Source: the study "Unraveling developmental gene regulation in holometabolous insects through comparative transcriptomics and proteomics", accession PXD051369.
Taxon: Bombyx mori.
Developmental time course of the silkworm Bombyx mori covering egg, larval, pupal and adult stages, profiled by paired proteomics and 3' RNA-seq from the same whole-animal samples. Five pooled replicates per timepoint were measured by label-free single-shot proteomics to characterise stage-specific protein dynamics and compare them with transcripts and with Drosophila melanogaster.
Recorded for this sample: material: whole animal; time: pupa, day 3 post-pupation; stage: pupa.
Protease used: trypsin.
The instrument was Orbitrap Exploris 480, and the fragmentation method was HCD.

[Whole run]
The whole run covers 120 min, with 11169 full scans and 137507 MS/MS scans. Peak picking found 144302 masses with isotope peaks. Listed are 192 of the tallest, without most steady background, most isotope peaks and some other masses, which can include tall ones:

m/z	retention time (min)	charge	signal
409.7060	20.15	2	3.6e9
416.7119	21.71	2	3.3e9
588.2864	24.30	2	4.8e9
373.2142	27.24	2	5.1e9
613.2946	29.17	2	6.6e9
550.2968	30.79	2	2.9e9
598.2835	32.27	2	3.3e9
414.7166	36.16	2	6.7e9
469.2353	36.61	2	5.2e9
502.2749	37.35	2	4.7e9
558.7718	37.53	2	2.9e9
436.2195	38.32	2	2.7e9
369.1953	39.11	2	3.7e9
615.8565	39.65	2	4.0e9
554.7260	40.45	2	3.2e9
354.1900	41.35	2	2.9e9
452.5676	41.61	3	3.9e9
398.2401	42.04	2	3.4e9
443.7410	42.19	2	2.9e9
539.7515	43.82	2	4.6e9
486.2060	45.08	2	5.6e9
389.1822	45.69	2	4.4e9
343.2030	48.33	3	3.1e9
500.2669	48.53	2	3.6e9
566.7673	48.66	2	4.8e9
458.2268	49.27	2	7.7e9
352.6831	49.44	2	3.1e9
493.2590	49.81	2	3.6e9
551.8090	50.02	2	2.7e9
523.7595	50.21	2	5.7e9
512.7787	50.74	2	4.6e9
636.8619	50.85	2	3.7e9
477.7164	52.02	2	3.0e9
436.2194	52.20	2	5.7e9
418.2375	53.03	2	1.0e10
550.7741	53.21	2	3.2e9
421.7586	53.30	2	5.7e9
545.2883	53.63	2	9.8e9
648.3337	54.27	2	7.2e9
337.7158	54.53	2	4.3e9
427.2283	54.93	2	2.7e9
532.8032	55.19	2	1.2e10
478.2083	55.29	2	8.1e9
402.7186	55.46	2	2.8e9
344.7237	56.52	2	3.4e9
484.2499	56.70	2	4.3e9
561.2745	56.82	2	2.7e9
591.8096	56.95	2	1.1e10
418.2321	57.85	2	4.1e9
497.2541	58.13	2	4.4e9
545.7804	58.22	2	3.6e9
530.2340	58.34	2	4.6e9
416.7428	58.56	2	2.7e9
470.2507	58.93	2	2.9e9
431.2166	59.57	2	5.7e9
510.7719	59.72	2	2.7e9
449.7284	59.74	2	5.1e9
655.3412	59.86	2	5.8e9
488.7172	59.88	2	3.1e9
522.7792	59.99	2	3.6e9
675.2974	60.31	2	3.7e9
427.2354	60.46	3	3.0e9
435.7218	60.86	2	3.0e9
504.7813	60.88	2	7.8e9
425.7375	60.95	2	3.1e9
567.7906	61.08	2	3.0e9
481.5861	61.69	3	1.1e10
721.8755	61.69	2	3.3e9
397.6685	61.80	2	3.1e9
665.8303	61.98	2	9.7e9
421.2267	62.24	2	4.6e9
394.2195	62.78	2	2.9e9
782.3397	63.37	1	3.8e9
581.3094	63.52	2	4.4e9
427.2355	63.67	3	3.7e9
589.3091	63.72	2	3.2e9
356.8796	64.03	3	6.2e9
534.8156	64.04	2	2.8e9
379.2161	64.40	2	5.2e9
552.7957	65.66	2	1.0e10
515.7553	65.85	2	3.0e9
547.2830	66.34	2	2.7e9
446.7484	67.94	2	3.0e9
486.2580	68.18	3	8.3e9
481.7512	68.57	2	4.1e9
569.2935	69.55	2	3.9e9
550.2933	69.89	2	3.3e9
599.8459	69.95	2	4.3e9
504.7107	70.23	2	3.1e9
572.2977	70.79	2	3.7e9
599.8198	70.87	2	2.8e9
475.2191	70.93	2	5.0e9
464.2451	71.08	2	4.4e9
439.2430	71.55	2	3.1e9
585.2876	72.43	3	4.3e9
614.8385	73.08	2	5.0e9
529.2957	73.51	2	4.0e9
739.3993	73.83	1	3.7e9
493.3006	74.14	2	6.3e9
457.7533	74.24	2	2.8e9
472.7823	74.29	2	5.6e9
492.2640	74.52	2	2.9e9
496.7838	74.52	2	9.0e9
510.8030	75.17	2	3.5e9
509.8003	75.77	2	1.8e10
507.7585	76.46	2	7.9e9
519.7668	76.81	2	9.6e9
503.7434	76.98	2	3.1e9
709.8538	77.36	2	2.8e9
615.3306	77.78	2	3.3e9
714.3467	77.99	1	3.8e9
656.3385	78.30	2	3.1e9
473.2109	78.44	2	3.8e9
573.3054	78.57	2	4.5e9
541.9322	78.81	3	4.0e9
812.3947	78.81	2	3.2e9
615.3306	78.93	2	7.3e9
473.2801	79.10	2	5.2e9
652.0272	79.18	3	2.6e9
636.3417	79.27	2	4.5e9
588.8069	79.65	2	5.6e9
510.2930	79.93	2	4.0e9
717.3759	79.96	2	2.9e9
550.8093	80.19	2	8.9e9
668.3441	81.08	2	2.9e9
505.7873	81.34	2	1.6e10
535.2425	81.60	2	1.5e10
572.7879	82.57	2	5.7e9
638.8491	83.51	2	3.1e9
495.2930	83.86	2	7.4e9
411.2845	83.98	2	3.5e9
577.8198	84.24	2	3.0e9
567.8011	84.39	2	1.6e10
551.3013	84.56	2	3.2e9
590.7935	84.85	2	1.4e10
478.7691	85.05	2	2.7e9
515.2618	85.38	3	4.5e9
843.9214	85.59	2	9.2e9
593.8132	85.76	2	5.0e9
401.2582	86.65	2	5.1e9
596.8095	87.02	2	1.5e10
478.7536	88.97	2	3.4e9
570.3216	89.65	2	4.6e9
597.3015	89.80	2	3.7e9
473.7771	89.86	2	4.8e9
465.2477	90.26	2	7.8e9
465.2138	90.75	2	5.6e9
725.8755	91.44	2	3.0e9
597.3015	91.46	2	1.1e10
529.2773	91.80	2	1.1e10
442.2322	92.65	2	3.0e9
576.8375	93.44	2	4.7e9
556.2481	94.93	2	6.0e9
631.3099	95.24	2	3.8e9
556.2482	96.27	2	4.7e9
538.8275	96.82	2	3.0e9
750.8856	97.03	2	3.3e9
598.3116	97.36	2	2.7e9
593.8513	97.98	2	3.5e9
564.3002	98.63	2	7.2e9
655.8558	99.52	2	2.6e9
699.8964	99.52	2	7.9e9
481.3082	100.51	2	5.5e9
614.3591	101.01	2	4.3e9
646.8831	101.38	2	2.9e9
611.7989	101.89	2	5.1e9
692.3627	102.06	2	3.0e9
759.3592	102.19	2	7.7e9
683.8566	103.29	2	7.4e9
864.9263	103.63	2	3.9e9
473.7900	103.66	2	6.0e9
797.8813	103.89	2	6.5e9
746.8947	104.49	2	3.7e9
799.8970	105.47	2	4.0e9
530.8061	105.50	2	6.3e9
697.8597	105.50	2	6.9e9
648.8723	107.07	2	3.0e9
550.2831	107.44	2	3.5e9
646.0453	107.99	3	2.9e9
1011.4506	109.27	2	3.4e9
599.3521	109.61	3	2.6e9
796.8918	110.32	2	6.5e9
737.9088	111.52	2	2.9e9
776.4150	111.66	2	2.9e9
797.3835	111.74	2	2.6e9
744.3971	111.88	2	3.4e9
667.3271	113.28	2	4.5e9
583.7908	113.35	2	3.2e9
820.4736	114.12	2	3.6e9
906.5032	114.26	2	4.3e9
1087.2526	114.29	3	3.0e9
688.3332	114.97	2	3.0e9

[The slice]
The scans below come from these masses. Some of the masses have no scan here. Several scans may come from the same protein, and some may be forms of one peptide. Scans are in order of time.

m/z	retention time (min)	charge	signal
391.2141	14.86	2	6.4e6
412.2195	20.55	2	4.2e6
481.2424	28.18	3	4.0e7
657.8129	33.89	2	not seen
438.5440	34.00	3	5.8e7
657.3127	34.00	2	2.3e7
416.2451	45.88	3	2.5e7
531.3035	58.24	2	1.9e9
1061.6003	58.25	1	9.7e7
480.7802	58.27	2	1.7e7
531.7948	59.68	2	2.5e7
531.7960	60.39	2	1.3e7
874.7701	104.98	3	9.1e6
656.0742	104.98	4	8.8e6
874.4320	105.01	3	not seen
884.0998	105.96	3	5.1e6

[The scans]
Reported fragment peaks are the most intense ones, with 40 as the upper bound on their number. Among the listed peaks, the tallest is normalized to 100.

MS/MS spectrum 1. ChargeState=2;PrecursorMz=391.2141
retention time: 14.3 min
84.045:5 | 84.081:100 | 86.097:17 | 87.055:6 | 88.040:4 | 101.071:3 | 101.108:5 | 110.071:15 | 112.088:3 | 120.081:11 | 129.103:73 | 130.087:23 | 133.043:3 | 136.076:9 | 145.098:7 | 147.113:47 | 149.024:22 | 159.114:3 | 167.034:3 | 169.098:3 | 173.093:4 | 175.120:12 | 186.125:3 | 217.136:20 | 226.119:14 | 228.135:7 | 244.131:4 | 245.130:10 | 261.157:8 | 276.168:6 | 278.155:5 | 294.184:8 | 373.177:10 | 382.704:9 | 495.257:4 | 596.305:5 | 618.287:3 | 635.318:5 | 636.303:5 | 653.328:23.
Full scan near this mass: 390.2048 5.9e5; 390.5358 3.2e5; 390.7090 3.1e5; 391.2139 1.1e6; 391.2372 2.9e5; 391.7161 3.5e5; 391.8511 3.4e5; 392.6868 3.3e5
Suggested sequence: KGTSFNK
Confidence in the match: near certain
Protein: Transferrin (692564, O97158)
Peak annotations: 84.081: K-NH3 immonium, 129.103: y1-H2O, 147.113: y1, 653.328: y6, 130.087: y1-NH3, 120.081: F immonium, 382.704: precursor-NH3++, 261.157: y2, 87.055: N immonium, 636.303: y6-NH3, 101.108: a1, 596.305: y5, 635.318: b6, 244.131: y2-NH3, 495.257: y4, 618.287: b6-NH3, 186.125: b2, 169.098: b2-NH3

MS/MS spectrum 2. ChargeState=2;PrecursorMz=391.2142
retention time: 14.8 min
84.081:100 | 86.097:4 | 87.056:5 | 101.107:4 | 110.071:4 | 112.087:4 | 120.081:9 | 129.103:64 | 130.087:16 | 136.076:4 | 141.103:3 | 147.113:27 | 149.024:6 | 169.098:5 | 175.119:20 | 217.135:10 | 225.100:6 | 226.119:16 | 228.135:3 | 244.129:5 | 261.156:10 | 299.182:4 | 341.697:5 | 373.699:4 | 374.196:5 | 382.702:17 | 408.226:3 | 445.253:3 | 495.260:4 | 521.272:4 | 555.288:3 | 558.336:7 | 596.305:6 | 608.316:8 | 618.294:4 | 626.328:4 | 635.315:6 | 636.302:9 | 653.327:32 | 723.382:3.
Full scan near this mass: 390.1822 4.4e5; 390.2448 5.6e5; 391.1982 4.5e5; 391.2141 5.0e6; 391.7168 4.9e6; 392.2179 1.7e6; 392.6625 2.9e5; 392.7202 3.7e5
The same precursor as scan 1. Recurring here: scan 1's b6, y1, y2, y4, y5 and y6.
Suggested sequence: KGTSFNK
Confidence in the match: near certain
Protein: Transferrin (692564, O97158)
Peak annotations: 84.081: K-NH3 immonium, 129.103: y1-H2O, 653.327: y6, 147.113: y1, 382.702: precursor-NH3++, 130.087: y1-NH3, 261.156: y2, 636.302: y6-NH3, 120.081: F immonium, 635.315: b6, 596.305: y5, 244.129: y2-NH3, 169.098: b2-NH3, 87.056: N immonium, 101.107: a1, 495.260: y4, 618.294: b6-NH3, 521.272: b5, 408.226: y3

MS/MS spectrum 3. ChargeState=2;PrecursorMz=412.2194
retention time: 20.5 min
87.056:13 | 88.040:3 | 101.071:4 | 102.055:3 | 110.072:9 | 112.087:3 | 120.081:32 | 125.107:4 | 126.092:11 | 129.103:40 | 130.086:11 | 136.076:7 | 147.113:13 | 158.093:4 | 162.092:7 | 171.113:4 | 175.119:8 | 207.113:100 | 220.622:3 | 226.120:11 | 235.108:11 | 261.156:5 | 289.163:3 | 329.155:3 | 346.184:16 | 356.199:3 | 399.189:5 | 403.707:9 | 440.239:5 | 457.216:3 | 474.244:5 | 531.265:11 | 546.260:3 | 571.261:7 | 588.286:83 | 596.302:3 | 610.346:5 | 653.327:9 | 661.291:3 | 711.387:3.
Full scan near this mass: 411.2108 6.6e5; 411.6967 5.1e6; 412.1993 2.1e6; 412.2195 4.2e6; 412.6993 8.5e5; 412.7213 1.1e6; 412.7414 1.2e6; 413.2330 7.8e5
Compared with scan 2, the neutral mass is about 42.01 Da heavier. The peaks in common include that scan's y1, y2, y5 and y6.
Suggested sequence: [+42.0106]-KGTSFNK
Confidence in the match: likely
Protein: Transferrin (692564, O97158), if the peptide is right
Peak annotations: 129.103: y1-H2O, 120.081: F immonium, 87.056: N immonium, 147.113: y1, 130.086: y1-NH3, 653.327: y6, 403.707: precursor-NH3++, 399.189: b4-NH3, 261.156: y2, 171.113: b1, 596.302: y5, 546.260: b5-NH3

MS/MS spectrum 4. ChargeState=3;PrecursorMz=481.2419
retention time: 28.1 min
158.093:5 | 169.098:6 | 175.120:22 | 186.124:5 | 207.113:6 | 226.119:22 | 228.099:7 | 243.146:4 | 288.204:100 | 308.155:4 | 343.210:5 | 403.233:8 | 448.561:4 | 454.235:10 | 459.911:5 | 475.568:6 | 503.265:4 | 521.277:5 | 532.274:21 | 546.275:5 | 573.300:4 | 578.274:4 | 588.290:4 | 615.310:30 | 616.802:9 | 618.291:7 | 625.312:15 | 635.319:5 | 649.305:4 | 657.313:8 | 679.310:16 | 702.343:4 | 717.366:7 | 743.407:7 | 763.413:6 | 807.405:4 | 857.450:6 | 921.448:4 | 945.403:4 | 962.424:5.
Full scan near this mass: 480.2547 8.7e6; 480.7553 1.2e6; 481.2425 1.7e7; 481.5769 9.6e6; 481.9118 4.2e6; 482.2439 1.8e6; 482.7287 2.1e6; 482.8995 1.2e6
Relative to scan 2, the neutral mass is about 660.29 Da heavier. Shared peaks include scan 2's b5 and b6. Moved by the same mass: scan 2's y1 to 807.405 (y6 here), y2 to 921.448 (y7 here).
Suggested sequence: KGTSFNKM[+15.9949]EDLR
Confidence in the match: near certain
Protein: Transferrin (692564, O97158)
Peak annotations: 288.204: y2, 615.310: y5-CH4SO, 175.120: y1, 532.274: y4, 679.310: y5, 625.312: y11-CH4SO++, 657.313: y11++, 403.233: y3, 743.407: y6-CH4SO, 618.291: b6-NH3, 169.098: b2-NH3, 763.413: b7, 857.450: y7-CH4SO, 475.568: precursor-NH3+++, 459.911: precursor-CH4SO+++, 635.319: b6, 546.275: y9-CH4SO++, 521.277: b5, 186.124: b2, 158.093: y1-NH3, 503.265: b5-H2O, 243.146: int NK, 578.274: y9++, 807.405: y6, 921.448: y7

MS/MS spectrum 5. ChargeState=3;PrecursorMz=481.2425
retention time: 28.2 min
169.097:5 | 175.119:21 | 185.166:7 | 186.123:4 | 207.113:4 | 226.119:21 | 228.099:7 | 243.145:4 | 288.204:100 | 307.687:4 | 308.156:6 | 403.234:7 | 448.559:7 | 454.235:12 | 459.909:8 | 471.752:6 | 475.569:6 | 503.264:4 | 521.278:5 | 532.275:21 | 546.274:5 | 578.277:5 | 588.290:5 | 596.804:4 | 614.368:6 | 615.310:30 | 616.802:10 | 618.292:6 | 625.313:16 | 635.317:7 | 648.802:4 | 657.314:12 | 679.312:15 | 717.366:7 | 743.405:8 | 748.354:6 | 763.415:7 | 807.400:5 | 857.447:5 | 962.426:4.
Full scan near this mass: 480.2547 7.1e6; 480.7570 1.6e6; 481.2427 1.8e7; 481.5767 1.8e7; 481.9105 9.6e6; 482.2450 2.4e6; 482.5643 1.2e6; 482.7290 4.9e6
Same precursor as scan 4 and at about the same time. Shared peaks include scan 4's y1, y2, y3, y4, y5, y6, y9++ and y11++.
Suggested sequence: KGTSFNKM[+15.9949]EDLR
Confidence in the match: near certain
Protein: Transferrin (692564, O97158)
Peak annotations: 288.204: y2, 615.310: y5-CH4SO, 532.275: y4, 175.119: y1, 625.313: y11-CH4SO++, 679.312: y5, 657.314: y11++, 459.909: precursor-CH4SO+++, 743.405: y6-CH4SO, 763.415: b7, 403.234: y3, 635.317: b6, 618.292: b6-NH3, 475.569: precursor-NH3+++, 857.447: y7-CH4SO, 169.097: b2-NH3, 521.278: b5, 807.400: y6, 578.277: y9++, 648.802: y11-NH3++, 503.264: b5-H2O, 186.123: b2, 243.145: int NK

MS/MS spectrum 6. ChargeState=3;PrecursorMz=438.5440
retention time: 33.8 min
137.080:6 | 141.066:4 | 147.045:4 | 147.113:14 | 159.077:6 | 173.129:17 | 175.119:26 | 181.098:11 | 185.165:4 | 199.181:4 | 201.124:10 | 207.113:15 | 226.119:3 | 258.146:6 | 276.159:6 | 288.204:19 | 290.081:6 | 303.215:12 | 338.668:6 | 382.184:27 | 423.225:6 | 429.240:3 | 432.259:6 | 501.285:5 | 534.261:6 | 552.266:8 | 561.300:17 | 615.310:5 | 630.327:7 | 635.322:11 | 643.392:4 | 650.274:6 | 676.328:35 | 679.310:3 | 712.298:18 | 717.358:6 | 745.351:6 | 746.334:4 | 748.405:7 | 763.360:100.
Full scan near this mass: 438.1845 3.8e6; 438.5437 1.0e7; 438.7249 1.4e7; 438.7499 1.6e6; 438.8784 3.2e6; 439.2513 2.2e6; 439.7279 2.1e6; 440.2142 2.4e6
Relative to scan 4, this peptide measures about 128.09 Da lighter. Recurring here: that scan's y1, y2 and y5. Moved by the same mass: scan 4's b7 to 635.322 (b6 here).
Suggested sequence: GTSFNKM[+15.9949]EDLR
Confidence in the match: very likely
Protein: Transferrin (692564, O97158)
Peak annotations: 175.119: y1, 288.204: y2, 635.322: b6, 159.077: b2, 615.310: y5-CH4SO, 141.066: b2-H2O, 679.310: y5

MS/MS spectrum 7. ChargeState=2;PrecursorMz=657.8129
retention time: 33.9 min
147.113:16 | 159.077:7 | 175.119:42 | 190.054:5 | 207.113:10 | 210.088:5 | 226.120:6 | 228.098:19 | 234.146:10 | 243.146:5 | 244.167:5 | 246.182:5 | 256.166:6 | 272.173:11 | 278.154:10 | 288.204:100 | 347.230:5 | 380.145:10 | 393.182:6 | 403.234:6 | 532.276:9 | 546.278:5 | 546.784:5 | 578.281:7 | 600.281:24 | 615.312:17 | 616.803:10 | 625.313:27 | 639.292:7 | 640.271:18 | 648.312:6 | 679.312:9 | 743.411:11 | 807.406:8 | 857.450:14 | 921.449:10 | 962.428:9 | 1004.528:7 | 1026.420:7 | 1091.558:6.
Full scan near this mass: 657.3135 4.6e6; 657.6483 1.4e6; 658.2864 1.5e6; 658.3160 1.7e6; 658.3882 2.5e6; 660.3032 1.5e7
Suggested sequence: GTSFNKM[+15.9949]EDLR with an M+1 precursor
Confidence in the match: near certain
Protein: Transferrin (692564, O97158)
Peak annotations: 288.204: y2, 175.119: y1, 625.313: precursor-CH4SO++, 228.098: b3-H2O, 615.312: y5-CH4SO, 857.450: y7-CH4SO, 743.411: y6-CH4SO, 921.449: y7, 962.428: b9-CH4SO, 679.312: y5, 532.276: y4, 807.406: y6, 578.281: y9++, 159.077: b2, 1026.420: b9, 648.312: precursor-H2O++, 1091.558: y9-CH4SO, 393.182: b4, 403.234: y3, 243.146: int NK, 546.784: y9-CH4SO++ isotope, 546.278: y9-CH4SO++

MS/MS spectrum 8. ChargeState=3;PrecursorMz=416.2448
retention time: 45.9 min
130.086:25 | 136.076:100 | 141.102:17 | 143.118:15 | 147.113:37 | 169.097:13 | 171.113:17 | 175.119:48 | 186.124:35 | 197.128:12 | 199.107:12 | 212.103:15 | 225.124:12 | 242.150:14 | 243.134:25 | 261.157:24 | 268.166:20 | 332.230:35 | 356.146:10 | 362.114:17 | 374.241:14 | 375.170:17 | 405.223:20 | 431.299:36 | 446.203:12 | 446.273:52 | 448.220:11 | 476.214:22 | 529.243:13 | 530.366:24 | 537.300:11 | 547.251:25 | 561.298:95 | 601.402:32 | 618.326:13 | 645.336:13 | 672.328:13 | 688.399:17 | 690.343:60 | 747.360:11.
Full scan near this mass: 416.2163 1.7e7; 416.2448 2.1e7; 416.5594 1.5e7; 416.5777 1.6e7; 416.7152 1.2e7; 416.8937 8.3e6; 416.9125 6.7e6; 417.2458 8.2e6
Suggested sequence: TPNYAVAVVK[+57.0215]K
Confidence in the match: very likely
Protein: Transferrin (692564, O97158)
Peak annotations: 136.076: Y immonium, 147.113: y1, 431.299: y3, 332.230: y2, 601.402: y5, 130.086: y1-NH3, 547.251: b5, 530.366: y4, 476.214: b4, 171.113: a2, 242.150: int AVA, 529.243: b5-H2O, 446.203: int PNYA, 199.107: b2, 448.220: a4

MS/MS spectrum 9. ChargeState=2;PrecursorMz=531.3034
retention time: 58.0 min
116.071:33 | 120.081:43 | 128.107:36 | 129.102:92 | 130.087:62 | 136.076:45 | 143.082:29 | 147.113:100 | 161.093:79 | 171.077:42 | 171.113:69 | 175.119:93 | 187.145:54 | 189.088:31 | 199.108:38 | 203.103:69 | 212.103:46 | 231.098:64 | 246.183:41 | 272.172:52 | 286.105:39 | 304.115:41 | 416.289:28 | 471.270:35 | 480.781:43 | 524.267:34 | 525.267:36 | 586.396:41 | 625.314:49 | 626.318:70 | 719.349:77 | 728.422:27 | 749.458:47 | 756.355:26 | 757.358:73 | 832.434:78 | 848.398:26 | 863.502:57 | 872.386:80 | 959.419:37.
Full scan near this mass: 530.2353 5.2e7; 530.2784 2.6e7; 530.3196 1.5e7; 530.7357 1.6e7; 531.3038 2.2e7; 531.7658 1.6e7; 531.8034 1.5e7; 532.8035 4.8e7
Against scan 8, this peptide measures about 185.12 Da lighter. Shared peaks include scan 8's b2 and y1. Moved by the same mass: scan 8's y3 to 246.183 (y2 here), y5 to 416.289 (y4 here).
Suggested sequence: TPNYAVAVVK
Confidence in the match: near certain
Protein: Transferrin (692564, O97158)
Peak annotations: 147.113: y1, 129.102: y1-H2O, 171.113: a2, 130.087: y1-NH3, 863.502: y8, 749.458: y7, 136.076: Y immonium, 480.781: y9++, 246.183: y2, 586.396: y6, 199.108: b2, 416.289: y4
Another precursor seems to contribute: TSDMTFMAR (2+), giving 175.119: y1, 189.088: b2, 304.115: b3, 524.267: y4, 625.314: y5, 756.355: y6

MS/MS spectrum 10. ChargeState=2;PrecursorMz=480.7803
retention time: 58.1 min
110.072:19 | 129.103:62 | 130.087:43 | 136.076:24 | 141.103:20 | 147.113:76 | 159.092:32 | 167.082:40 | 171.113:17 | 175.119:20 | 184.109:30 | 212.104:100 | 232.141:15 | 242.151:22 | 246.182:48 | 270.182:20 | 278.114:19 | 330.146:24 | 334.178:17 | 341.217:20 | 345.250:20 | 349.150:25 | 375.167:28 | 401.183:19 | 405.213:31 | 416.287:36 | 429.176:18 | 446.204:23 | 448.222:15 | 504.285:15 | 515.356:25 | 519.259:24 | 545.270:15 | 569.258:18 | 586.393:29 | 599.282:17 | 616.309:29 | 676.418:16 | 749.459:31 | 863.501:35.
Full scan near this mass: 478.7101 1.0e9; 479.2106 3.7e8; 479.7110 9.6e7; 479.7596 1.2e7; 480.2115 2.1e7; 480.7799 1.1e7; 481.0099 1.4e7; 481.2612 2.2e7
Compared with scan 9, this peptide measures about 101.05 Da lighter. The two peak together, so the shorter may have broken off the longer in the ion source. Recurring here: that scan's y1, y2, y4, y6, y7 and y8.
Suggested sequence: PNYAVAVVK
Confidence in the match: near certain
Protein: Transferrin (692564, O97158)
Peak annotations: 212.104: b2, 147.113: y1, 129.103: y1-H2O, 246.182: y2, 130.087: y1-NH3, 416.287: y4, 863.501: y8, 405.213: int YAVA, 749.459: y7, 184.109: a2, 586.393: y6, 616.309: b6, 375.167: b3, 515.356: y5, 349.150: int NYA, 136.076: Y immonium, 446.204: b4, 242.151: int AVA, 270.182: int VAV, 345.250: y3, 341.217: int AVAV, 278.114: int NY, 429.176: b4-NH3, 334.178: int YAV, 171.113: int AV, 599.282: b6-NH3, 448.222: int NYAV, 545.270: b5

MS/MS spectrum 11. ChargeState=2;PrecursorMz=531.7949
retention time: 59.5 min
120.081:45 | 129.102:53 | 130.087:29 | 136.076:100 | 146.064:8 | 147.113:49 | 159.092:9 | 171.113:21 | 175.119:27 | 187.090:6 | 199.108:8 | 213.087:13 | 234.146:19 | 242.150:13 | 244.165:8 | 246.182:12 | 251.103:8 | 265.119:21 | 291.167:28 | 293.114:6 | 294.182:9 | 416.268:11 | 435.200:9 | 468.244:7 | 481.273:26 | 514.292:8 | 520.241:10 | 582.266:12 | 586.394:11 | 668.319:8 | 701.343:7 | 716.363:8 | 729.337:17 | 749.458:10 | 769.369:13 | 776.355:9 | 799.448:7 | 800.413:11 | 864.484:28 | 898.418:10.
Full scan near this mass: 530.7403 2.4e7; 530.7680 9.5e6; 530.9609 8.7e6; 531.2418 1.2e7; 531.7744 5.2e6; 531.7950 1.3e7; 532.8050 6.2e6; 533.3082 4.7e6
Against scan 9, the neutral mass is about 0.98 Da heavier. Recurring here: that scan's b2, y1, y2, y6 and y7. Moved by the same mass, divided by the ion's charge: that scan's y8 to 864.484, y9++ to 481.273.
Suggested sequence: TPN[+0.9840]YAVAVVK
Confidence in the match: near certain
Protein: Transferrin (692564, O97158)
Peak annotations: 136.076: Y immonium, 129.102: y1-H2O, 147.113: y1, 130.087: y1-NH3, 864.484: y8, 481.273: y9++, 171.113: a2, 213.087: int PN[+0.9840], 242.150: int AVA, 246.182: y2, 586.394: y6, 749.458: y7, 199.108: b2

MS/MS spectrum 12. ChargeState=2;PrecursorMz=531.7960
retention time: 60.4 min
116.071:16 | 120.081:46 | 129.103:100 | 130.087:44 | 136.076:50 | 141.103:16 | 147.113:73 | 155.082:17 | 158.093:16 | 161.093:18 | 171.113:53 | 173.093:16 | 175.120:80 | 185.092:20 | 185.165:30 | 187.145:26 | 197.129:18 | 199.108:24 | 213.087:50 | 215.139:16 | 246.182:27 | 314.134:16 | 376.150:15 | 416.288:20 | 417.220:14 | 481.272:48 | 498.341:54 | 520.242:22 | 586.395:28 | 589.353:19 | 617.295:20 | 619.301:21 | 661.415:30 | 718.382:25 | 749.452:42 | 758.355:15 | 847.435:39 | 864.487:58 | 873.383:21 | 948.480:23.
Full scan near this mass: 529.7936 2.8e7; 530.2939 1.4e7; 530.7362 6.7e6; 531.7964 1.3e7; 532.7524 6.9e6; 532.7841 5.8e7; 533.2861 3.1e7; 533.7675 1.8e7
Same precursor as scan 11. The peaks in common include scan 11's b2, y1, y2, y6, y7, y8 and y9++.
Suggested sequence: TPN[+0.9840]YAVAVVK
Confidence in the match: near certain
Protein: Transferrin (692564, O97158)
Peak annotations: 129.103: y1-H2O, 147.113: y1, 864.487: y8, 171.113: a2, 136.076: Y immonium, 481.272: y9++, 130.087: y1-NH3, 749.452: y7, 586.395: y6, 246.182: y2, 199.108: b2, 617.295: int PN[+0.9840]YAVA, 416.288: y4, 314.134: b3, 376.150: int PN[+0.9840]Y

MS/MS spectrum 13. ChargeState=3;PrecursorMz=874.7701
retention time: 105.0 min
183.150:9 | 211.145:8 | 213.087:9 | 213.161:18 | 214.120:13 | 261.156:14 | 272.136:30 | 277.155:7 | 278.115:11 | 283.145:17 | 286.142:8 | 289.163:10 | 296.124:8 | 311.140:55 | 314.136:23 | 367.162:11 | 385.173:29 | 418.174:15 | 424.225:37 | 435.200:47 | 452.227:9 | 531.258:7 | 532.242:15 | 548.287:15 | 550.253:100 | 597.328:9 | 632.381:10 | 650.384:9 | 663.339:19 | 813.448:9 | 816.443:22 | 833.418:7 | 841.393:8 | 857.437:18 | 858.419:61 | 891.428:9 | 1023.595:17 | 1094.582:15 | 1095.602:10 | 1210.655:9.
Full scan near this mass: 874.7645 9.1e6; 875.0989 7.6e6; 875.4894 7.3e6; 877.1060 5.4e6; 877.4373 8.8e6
Suggested sequence: KSC[+57.0215]HSSYGTFSGLDAPLYYLINK with an M+1 precursor
Confidence in the match: toss-up
Protein: Transferrin (692564, O97158), if the peptide is right
Peak annotations: 1023.595: y8, 261.156: y2, 650.384: y5, 813.448: y6

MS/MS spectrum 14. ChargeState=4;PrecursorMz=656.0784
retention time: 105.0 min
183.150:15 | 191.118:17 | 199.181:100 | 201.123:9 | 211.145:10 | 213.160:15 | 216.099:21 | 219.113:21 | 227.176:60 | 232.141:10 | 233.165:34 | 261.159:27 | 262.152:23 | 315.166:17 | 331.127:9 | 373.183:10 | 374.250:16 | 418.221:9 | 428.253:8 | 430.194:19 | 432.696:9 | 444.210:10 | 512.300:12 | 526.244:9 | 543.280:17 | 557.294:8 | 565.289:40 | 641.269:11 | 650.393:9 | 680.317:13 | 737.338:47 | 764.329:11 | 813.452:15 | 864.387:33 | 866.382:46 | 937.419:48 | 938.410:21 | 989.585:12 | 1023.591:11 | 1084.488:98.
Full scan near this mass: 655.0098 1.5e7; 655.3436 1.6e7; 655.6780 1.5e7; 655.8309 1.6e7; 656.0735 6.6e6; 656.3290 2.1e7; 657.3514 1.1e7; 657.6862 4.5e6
Suggested sequence: KSC[+57.0215]HSSYGTFSGLDAPLYYLINK
Confidence in the match: toss-up
Protein: Transferrin (692564, O97158), if the peptide is right
Peak annotations: 261.159: y2, 813.452: y6, 512.300: y8++, 641.269: b12-H2O++, 764.329: b14++, 1023.591: y8, 650.393: y5

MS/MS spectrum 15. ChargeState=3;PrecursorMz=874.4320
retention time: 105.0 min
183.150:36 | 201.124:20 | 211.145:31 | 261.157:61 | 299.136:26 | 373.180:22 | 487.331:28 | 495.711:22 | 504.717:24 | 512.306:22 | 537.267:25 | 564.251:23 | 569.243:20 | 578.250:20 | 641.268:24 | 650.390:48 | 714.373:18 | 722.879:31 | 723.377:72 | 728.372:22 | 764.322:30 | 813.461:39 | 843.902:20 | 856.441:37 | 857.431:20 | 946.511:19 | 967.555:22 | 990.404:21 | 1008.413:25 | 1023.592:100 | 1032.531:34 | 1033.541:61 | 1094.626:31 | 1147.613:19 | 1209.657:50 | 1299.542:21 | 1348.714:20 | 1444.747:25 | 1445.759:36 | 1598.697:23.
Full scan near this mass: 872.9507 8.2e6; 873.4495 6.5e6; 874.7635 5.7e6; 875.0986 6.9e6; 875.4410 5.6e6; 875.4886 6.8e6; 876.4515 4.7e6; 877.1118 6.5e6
Suggested sequence: KSC[+57.0215]HSSYGTFSGLDAPLYYLINK
Confidence in the match: very likely
Protein: Transferrin (692564, O97158)
Peak annotations: 1023.592: y8, 261.157: y2, 1209.657: y10, 650.390: y5, 813.461: y6, 183.150: int PL-CO, 211.145: int PL, 1094.626: y9, 764.322: b14++, 487.331: y4, 1008.413: b9, 641.268: b12-H2O++, 504.717: b9++, 1598.697: b15, 495.711: b9-H2O++, 512.306: y8++, 1299.542: b12, 990.404: b9-H2O, 578.250: b10++, 569.243: b10-H2O++

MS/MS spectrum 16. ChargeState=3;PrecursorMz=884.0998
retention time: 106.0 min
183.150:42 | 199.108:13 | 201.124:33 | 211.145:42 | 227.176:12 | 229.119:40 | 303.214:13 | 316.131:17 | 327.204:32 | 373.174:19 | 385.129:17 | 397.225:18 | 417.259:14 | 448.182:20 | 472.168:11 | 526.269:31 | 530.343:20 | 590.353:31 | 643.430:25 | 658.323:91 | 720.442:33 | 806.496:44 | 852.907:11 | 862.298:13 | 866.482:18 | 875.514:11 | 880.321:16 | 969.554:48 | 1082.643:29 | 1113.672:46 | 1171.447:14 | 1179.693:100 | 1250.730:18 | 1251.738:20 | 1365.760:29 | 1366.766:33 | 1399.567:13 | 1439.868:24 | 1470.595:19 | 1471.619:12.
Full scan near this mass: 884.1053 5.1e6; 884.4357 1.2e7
Suggested sequence: SC[+57.0215]HSSYGTFSGLDAPLYYLINKR with an M+1 precursor
Confidence in the match: near certain
Protein: Transferrin (692564, O97158)
Peak annotations: 1179.693: y9, 969.554: y7, 806.496: y6, 211.145: int PL, 183.150: int PL-CO, 229.119: int LD, 1366.766: y11 isotope, 201.124: int LD-CO, 590.353: y9++, 1082.643: y8, 1365.760: y11, 643.430: y5, 530.343: y4, 1251.738: y10 isotope, 373.174: int SGLD, 1470.595: b14, 1250.730: y10, 385.129: b3, 880.321: b8, 1171.447: b11, 417.259: y3, 1399.567: b13, 303.214: y2, 227.176: int LI, 472.168: b4

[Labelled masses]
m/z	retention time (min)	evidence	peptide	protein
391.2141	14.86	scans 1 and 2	KGTSFNK	Transferrin (O97158)
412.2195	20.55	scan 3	[+42.0106]-KGTSFNK (uncertain)	Transferrin (O97158), if the peptide is right
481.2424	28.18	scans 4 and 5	KGTSFNKM[+15.9949]EDLR	Transferrin (O97158)
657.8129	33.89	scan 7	GTSFNKM[+15.9949]EDLR with an M+1 precursor	Transferrin (O97158)
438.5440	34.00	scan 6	GTSFNKM[+15.9949]EDLR	Transferrin (O97158)
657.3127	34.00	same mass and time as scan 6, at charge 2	GTSFNKM[+15.9949]EDLR	Transferrin (O97158)
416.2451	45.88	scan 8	TPNYAVAVVK[+57.0215]K	Transferrin (O97158)
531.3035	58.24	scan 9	TPNYAVAVVK	Transferrin (O97158)
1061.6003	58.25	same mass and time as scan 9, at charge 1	TPNYAVAVVK	Transferrin (O97158)
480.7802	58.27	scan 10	PNYAVAVVK	Transferrin (O97158)
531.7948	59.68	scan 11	TPN[+0.9840]YAVAVVK	Transferrin (O97158)
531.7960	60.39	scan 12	TPN[+0.9840]YAVAVVK	Transferrin (O97158)
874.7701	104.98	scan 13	KSC[+57.0215]HSSYGTFSGLDAPLYYLINK with an M+1 precursor (uncertain)	Transferrin (O97158), if the peptide is right
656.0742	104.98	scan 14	KSC[+57.0215]HSSYGTFSGLDAPLYYLINK (uncertain)	Transferrin (O97158), if the peptide is right
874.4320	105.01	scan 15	KSC[+57.0215]HSSYGTFSGLDAPLYYLINK	Transferrin (O97158)
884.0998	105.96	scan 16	SC[+57.0215]HSSYGTFSGLDAPLYYLINKR with an M+1 precursor	Transferrin (O97158)

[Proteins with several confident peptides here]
- Scans 1, 2, 4, 5, 6, 7, 8, 9, 10, 11, 12, 15 and 16: 8 peptides of Transferrin (692564, O97158). These scans cover residues 452-473 and 476-499 of its 681 residues. Scans 3, 13 and 14 may belong here too.